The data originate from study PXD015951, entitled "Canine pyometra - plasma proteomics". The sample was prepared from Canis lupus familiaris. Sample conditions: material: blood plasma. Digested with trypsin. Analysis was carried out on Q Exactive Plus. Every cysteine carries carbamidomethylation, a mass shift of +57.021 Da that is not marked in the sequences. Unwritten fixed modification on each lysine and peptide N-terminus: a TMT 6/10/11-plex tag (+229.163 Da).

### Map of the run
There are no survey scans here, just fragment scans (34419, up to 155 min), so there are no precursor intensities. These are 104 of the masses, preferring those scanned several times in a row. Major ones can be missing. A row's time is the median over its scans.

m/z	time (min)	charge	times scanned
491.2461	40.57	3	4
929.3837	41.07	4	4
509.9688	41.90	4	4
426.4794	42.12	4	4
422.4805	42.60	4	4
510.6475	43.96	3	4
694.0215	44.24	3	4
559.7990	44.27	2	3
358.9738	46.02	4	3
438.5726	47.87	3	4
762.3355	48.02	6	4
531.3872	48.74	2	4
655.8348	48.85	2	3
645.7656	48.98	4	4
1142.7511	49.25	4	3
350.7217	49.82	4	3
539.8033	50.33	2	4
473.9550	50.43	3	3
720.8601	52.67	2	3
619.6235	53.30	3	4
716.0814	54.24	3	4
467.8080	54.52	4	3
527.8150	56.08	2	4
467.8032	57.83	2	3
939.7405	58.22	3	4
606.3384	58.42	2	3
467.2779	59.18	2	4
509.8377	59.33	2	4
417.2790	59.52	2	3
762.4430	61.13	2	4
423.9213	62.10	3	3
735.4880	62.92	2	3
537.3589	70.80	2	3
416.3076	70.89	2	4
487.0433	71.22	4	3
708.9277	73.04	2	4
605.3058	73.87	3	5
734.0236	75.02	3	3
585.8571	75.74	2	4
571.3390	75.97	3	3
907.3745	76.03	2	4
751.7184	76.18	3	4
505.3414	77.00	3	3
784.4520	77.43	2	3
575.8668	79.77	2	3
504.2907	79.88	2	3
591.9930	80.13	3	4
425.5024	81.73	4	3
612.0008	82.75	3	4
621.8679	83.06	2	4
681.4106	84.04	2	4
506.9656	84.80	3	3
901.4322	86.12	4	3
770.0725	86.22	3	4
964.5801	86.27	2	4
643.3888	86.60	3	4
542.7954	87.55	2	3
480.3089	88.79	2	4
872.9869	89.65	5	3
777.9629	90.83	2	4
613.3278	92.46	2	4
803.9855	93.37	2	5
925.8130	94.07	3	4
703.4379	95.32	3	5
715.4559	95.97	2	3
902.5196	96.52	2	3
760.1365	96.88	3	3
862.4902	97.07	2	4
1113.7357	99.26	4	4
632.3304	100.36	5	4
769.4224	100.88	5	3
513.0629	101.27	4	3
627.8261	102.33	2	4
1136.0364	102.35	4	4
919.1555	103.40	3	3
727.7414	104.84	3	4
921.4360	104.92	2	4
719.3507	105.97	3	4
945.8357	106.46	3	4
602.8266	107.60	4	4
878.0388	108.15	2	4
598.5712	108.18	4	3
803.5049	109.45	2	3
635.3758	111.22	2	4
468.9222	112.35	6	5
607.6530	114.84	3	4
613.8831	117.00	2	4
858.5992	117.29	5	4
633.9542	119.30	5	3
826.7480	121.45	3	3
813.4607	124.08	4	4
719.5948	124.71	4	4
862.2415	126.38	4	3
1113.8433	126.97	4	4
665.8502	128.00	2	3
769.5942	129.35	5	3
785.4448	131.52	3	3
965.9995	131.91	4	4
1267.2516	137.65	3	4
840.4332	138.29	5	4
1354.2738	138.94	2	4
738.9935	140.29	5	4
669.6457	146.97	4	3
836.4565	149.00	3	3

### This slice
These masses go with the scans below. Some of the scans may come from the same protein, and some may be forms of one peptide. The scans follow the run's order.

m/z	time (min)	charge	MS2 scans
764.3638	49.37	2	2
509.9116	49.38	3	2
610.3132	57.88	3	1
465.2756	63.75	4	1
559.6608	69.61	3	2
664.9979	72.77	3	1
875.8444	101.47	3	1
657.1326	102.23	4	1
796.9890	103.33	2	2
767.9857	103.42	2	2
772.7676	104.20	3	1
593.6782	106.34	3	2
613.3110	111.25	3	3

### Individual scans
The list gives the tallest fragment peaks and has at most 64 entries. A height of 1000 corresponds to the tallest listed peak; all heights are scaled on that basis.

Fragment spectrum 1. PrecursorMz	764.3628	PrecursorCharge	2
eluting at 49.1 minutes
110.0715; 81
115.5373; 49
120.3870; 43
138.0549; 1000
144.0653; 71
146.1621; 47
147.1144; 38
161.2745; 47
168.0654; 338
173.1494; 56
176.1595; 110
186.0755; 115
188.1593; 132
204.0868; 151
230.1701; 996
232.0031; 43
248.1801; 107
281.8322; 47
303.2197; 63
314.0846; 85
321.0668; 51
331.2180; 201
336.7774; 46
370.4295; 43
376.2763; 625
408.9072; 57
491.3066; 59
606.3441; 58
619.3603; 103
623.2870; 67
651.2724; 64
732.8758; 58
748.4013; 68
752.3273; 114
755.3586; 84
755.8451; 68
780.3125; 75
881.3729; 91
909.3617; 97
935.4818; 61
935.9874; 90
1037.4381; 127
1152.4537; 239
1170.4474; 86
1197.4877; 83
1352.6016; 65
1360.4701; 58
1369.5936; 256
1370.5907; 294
Annotation:
y_1	376.2763
y_2	491.3066
y_3	619.3603
y_4	748.4013
y_7	1197.4877
b_1	331.2180
b_3	651.2724
b_4	780.3125
b_5	909.3617
b_6	1037.4381
b_7	1152.4537
a_1	303.2197
a_3	623.2870
a_4	752.3273
a_5	881.3729
precursor-H2O++	755.3586
precursor-NH3++	755.8451
whole tag	230.1701
Matches:
- TCCEEQDK, 99%

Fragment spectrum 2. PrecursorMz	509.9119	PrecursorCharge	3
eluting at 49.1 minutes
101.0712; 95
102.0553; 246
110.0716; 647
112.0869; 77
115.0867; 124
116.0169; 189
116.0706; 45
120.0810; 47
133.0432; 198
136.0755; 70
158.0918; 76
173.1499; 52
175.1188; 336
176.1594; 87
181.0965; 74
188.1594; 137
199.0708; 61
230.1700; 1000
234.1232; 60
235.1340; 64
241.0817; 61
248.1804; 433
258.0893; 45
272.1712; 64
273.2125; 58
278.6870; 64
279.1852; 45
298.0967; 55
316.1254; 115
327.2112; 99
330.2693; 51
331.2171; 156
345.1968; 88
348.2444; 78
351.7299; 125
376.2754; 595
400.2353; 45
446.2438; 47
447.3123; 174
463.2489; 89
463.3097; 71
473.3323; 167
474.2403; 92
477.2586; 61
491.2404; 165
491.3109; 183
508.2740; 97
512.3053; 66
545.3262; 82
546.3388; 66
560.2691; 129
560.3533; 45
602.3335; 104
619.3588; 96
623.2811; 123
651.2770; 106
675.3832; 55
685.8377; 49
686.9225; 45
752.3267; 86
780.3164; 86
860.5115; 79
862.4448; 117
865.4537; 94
Same neutral mass as scan 1, in a different charge state and at about the same time. The peaks in common include scan 1's b_1, b_3, b_4, y_1 and y_3.
Annotation:
y_1	376.2754
y_3	619.3588
b_1	331.2171
b_2	491.2404
b_3	651.2770
b_4	780.3164
y_3-NH3	602.3335
a_2	463.2489
a_3	623.2811
a_4	752.3267
immonium Q	101.0712
immonium E	102.0553
immonium C(cam)	133.0432
whole tag	230.1700
Matches:
- TCCEEQDK, 99%

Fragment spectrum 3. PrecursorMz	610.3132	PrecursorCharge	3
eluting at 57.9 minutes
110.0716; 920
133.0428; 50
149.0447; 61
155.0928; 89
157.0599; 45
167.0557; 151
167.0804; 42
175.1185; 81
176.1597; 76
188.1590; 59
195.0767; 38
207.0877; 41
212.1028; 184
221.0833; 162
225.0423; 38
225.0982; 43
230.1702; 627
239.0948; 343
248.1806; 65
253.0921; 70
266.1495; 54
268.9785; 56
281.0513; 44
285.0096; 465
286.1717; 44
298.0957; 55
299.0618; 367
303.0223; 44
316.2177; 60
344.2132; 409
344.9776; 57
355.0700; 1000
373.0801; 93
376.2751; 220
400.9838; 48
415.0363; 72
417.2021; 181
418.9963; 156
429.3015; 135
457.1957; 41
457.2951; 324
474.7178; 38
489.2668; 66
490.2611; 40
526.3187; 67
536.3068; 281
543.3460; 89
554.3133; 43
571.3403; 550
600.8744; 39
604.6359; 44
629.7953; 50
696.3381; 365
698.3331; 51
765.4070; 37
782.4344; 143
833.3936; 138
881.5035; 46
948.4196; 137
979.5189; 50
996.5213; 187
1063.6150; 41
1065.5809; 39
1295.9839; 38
Annotation:
y_1	376.2751
y_2	536.3068
y_3	696.3381
y_4	833.3936
y_4++	417.2021
y_5	948.4196
y_5++	474.7178
y_8++	629.7953
b_1	344.2132
b_2	457.2951
b_3	571.3403
b_5	782.4344
b_6	881.5035
b_7	996.5213
b_3-NH3	554.3133
b_5-NH3	765.4070
a_1	316.2177
a_2	429.3015
a_3	543.3460
precursor-NH3+++	604.6359
NP internal	212.1028
DH-CO internal	225.0982
DH internal	253.0921
HC internal	298.0957
immonium H	110.0716
immonium C(cam)	133.0428
whole tag	230.1702
Matches:
- NINPNVDHCCK, 99%

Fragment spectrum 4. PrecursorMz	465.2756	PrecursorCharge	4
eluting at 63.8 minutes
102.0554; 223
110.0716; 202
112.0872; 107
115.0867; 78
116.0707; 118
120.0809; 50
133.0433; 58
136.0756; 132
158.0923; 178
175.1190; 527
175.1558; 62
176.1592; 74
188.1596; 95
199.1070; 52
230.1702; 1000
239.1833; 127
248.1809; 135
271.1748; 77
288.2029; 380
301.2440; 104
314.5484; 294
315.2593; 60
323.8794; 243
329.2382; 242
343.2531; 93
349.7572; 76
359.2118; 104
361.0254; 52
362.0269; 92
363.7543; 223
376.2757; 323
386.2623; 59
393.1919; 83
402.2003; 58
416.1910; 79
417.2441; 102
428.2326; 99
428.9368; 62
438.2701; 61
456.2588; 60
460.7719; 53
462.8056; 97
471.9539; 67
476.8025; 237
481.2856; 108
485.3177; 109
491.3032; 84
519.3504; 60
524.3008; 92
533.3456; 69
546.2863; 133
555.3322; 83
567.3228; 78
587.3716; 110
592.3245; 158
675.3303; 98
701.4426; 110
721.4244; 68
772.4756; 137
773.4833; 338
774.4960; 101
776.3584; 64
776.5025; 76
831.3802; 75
Annotation:
y_1	175.1190
y_2	288.2029
y_3	417.2441
y_4	546.2863
y_5	675.3303
b_4++	485.3177
b_4+++	323.8794
b_7+++	438.2701
b_8++	721.4244
b_8+++	481.2856
b_9+++	524.3008
y_1-NH3	158.0923
y_2-NH3	271.1748
b_2-NH3++	363.7543
b_4-NH3++	476.8025
b_5-NH3++	533.3456
precursor-H2O++++	460.7719
immonium E	102.0554
immonium R-NH3	112.0872
whole tag	230.1702
Matches:
- RKPELTEEELR, 98%

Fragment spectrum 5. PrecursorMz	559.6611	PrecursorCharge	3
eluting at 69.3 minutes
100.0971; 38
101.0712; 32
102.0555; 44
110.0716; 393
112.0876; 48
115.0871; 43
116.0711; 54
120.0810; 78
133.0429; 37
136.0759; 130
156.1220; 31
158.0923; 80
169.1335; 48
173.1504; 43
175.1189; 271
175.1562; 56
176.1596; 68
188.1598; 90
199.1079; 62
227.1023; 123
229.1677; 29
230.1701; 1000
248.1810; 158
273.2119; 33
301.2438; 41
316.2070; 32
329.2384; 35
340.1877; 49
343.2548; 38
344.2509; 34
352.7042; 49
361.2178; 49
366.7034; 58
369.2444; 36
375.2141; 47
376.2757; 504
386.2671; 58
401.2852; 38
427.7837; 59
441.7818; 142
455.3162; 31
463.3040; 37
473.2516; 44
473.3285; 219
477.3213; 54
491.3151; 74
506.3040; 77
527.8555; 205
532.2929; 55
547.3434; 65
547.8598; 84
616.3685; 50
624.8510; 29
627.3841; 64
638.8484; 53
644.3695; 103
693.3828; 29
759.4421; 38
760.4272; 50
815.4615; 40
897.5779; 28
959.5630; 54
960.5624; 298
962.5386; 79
Annotation:
y_1	175.1189
y_3	401.2852
y_5	627.3841
y_7	815.4615
b_1	386.2671
b_4++	375.2141
b_9++	638.8484
y_1-NH3	158.0923
b_2-NH3	506.3040
b_4-NH3++	366.7034
immonium E	102.0555
immonium H	110.0716
immonium R-NH3	112.0876
whole tag	230.1701
Matches:
- RHPELSTPELLR, 99%

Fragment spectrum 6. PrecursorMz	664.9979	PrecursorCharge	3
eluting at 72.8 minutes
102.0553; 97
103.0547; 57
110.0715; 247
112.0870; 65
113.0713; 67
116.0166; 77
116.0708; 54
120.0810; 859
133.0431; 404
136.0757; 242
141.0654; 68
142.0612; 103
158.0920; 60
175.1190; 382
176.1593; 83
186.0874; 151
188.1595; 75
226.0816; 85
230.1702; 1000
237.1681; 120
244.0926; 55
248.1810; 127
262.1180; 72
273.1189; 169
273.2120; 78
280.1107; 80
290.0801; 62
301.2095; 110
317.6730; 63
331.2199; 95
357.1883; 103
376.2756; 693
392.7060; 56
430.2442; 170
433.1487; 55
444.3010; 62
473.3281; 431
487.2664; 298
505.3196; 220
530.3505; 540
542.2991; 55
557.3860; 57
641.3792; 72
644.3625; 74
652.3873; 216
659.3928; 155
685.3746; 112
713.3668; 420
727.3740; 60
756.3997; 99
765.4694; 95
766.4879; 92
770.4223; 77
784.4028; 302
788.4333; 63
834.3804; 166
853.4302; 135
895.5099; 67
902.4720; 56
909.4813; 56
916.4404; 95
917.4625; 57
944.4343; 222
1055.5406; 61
Annotation:
y_1	376.2756
y_2	473.3281
y_2++	237.1681
y_3	530.3505
y_4	659.3928
y_5	788.4333
y_6	902.4720
b_1	301.2095
b_3	487.2664
b_5	713.3668
b_6	784.4028
b_7	944.4343
y_4-H2O	641.3792
y_5-H2O	770.4223
a_1	273.2120
a_5	685.3746
a_7	916.4404
NE-H2O internal	226.0816
NE internal	244.0926
FN internal	262.1180
immonium E	102.0553
immonium F	120.0810
immonium C(cam)	133.0431
whole tag	230.1702
Matches:
- AEGPEACFNEEGPK, 99%

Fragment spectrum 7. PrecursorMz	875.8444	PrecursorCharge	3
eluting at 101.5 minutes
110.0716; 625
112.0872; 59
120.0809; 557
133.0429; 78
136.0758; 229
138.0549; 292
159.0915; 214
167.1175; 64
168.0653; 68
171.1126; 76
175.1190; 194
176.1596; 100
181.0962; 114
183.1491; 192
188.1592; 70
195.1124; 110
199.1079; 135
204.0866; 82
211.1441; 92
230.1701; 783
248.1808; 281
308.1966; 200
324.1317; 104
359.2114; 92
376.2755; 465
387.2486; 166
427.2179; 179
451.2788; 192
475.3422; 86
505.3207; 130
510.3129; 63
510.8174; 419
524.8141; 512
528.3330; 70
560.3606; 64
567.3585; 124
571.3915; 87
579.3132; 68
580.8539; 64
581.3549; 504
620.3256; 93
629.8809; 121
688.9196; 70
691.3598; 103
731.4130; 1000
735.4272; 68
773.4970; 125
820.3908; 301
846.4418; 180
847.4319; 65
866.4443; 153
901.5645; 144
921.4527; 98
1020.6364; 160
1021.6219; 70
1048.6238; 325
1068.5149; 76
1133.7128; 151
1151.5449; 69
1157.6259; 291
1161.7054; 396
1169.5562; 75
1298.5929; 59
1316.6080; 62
Annotation:
y_1	376.2755
y_2	505.3207
y_4	731.4130
y_5	846.4418
y_8	1157.6259
y_8++	579.3132
b_3	773.4970
b_3++	387.2486
b_5++	451.2788
b_6	1048.6238
b_6++	524.8141
b_7	1161.7054
b_7++	581.3549
b_8++	629.8809
a_7	1133.7128
PP-CO internal	167.1175
PT-CO internal	171.1126
PT-H2O internal	181.0962
LP-CO internal	183.1491
PP internal	195.1124
PT internal	199.1079
LP internal	211.1441
LPP internal	308.1966
PTLD internal	427.2179
immonium F	120.0809
whole tag	230.1701
Matches:
- KADAGFLPPLPTLDPEEK, 99%

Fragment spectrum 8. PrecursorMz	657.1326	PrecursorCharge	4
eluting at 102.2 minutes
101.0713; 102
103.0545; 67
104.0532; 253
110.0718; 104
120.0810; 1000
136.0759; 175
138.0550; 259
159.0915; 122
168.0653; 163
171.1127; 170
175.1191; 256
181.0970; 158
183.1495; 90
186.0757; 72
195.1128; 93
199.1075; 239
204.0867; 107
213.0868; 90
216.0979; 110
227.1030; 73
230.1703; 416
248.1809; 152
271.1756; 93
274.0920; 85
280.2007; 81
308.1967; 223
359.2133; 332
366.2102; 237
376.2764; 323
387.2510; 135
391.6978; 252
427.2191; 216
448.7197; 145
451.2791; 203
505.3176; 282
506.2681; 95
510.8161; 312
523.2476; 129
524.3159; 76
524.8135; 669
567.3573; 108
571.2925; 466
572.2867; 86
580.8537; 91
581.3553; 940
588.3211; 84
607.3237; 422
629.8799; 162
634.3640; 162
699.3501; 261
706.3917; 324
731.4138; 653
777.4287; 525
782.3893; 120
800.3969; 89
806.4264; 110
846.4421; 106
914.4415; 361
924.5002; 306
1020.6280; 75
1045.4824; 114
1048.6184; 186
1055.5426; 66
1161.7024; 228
Same neutral mass as scan 7, at another charge. Recurring here: scan 7's b_6++, b_7, b_7++, b_8++, y_1, y_2, y_4 and y_5.
Annotation:
y_1	376.2764
y_2	505.3176
y_3	634.3640
y_4	731.4138
y_4++	366.2102
y_5	846.4421
b_3++	387.2510
b_5++	451.2791
b_6	1048.6184
b_6++	524.8135
b_7	1161.7024
b_7++	581.3553
b_8++	629.8799
a_6	1020.6280
LPP internal	308.1967
PTLD internal	427.2191
immonium F	120.0810
whole tag	230.1703
Matches:
- KADAGFLPPLPTLDPEEK, 99%
Probably mixed in: EPDQTNMFAVTSMLR, charge 3, m/z 657.00; its peaks: y_1 175.1191, b_3 571.2925, y_5 607.3237, b_4 699.3501, y_6 706.3917, y_7 777.4287, b_5 800.3969, b_6 914.4415, y_8 924.5002, b_7 1045.4824, y_9 1055.5426

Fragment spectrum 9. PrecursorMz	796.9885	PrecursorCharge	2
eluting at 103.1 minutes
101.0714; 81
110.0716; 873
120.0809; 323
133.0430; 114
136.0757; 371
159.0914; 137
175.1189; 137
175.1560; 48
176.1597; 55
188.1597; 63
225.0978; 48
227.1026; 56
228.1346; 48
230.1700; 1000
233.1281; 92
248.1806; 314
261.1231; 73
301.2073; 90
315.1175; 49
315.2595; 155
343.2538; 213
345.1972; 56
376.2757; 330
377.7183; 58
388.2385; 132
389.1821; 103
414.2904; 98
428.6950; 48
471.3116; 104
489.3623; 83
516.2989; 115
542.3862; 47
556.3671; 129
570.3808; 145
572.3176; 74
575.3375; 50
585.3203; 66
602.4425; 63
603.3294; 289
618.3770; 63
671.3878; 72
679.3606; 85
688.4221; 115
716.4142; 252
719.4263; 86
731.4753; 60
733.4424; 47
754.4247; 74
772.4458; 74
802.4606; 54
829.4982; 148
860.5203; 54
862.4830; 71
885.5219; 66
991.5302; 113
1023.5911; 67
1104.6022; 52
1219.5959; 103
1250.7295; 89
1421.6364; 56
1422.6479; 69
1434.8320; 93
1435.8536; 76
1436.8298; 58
Annotation:
y_1	376.2757
y_2	489.3623
y_3	602.4425
y_4	731.4753
y_5	860.5203
y_6	1023.5911
y_9	1250.7295
b_1	343.2538
b_2	414.2904
b_3	471.3116
b_4	570.3808
b_5	733.4424
b_6	862.4830
b_7	991.5302
b_8	1104.6022
a_1	315.2595
a_4	542.3862
AGV internal	228.1346
immonium Y	136.0757
whole tag	230.1700
Matches:
- IAGVYEELLK, 99%

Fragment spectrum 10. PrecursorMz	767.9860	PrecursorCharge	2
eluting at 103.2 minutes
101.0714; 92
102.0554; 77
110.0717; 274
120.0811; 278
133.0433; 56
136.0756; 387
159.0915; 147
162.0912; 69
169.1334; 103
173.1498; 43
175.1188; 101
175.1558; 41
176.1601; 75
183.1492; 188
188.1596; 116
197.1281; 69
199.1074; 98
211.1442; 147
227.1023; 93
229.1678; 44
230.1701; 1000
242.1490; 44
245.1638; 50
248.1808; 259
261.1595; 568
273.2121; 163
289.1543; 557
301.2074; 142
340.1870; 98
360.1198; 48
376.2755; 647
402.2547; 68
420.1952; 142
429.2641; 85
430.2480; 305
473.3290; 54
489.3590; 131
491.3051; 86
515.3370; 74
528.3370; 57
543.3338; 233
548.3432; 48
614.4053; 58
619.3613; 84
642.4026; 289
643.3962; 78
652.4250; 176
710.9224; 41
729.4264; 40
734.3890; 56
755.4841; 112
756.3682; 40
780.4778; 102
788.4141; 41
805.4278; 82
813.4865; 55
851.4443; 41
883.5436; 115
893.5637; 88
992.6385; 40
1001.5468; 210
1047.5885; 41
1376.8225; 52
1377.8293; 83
Annotation:
y_1	376.2755
y_2	489.3590
y_3	652.4250
y_4	780.4778
y_5	893.5637
y_6	992.6385
b_1	301.2074
b_2	430.2480
b_3	543.3338
b_4	642.4026
b_5	755.4841
b_6	883.5436
a_1	273.2121
a_2	402.2547
a_3	515.3370
a_4	614.4053
immonium Q	101.0714
immonium E	102.0554
immonium Y	136.0756
whole tag	230.1701
Matches:
- AELVIQYLK, 99%

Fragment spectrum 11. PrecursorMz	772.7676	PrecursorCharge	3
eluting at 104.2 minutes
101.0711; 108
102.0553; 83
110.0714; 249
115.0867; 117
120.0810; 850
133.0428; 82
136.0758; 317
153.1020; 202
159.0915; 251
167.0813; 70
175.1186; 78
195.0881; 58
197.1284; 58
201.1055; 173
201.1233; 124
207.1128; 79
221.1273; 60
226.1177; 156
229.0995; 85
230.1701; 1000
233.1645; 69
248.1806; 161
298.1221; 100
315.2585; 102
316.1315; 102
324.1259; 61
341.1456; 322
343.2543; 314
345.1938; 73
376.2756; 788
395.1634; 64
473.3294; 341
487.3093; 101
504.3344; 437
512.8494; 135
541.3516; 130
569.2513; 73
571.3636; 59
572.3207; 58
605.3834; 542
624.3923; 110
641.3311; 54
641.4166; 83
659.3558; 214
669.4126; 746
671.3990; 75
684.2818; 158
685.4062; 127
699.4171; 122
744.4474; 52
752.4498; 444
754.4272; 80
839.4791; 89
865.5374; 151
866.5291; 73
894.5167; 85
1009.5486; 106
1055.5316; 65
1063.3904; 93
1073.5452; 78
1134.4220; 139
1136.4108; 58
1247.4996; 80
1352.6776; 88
Annotation:
y_1	376.2756
y_2	504.3344
y_3	605.3834
y_4	752.4498
y_5	865.5374
b_1	343.2543
b_3	541.3516
b_4	669.4126
b_6	894.5167
b_7	1009.5486
b_10	1352.6776
y_2-NH3	487.3093
a_1	315.2585
a_4	641.4166
a_6	866.5291
QP internal	226.1177
PQD internal	341.1456
PQDLDD internal	684.2818
immonium Q	101.0711
immonium F	120.0810
whole tag	230.1701
Matches:
- LPTQPQDLDDVIFTQK, 99%

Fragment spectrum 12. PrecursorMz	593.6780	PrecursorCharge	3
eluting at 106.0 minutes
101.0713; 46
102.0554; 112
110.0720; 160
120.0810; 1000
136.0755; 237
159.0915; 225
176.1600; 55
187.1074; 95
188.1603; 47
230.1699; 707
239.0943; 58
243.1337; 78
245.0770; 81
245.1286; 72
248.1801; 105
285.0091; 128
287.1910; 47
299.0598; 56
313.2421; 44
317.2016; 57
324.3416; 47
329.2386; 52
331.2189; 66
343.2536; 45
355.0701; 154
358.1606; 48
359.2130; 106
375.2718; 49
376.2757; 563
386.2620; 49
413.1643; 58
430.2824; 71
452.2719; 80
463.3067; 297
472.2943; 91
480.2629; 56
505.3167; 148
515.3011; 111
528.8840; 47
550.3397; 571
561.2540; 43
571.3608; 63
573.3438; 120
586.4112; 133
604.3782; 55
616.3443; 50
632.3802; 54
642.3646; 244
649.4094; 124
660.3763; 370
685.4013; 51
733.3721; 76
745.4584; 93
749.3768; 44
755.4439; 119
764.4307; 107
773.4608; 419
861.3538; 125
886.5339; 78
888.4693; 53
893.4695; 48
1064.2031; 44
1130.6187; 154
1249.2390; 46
Annotation:
y_1	376.2757
y_2	463.3067
y_3	550.3397
y_4	649.4094
y_5	764.4307
y_6	893.4695
b_1	359.2130
b_2	472.2943
b_3	573.3438
b_4	660.3763
b_5	773.4608
b_6	886.5339
b_8	1130.6187
y_4-NH3	632.3802
b_4-H2O	642.3646
b_5-H2O	755.4439
a_1	331.2189
LED internal	358.1606
immonium E	102.0554
whole tag	230.1699
Matches:
- ELTSLLEDVSSK, 99%

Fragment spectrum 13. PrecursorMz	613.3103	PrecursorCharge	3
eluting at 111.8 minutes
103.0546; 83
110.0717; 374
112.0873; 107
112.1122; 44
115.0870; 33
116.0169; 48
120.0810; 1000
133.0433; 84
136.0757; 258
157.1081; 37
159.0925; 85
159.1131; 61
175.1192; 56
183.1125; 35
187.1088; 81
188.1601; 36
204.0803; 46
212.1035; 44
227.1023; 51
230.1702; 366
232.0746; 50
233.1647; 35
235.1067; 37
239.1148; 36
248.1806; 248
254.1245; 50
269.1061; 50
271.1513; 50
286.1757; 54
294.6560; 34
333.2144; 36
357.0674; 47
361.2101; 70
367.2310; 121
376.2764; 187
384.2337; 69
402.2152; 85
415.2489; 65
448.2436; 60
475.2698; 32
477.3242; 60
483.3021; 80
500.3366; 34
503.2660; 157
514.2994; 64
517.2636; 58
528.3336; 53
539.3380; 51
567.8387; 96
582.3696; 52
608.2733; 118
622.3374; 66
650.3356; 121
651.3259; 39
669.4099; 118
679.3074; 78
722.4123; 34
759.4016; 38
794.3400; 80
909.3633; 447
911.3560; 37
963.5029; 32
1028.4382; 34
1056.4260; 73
Annotation: no ion series assigned
Matches: unidentified

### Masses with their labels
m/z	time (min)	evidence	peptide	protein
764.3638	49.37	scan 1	TCCEEQDK	AFM
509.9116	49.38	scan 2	TCCEEQDK	AFM
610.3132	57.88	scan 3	NINPNVDHCCK	a variant or close relative of AFM
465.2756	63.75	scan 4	RKPELTEEELR	AFM
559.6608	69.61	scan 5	RHPELSTPELLR	AFM
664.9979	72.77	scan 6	AEGPEACFNEEGPK	AFM
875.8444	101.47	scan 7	KADAGFLPPLPTLDPEEK	AFM
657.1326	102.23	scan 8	KADAGFLPPLPTLDPEEK	AFM
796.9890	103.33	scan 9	IAGVYEELLK	AFM
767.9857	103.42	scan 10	AELVIQYLK	AFM
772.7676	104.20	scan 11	LPTQPQDLDDVIFTQK	AFM
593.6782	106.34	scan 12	ELTSLLEDVSSK	AFM
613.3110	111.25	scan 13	unknown	-

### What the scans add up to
- Scans 1, 2, 3, 4, 5, 6, 7, 8, 9, 10, 11 and 12: 10 peptides of Afamin (AFM, A0A8I3NCZ8) or of its close relatives.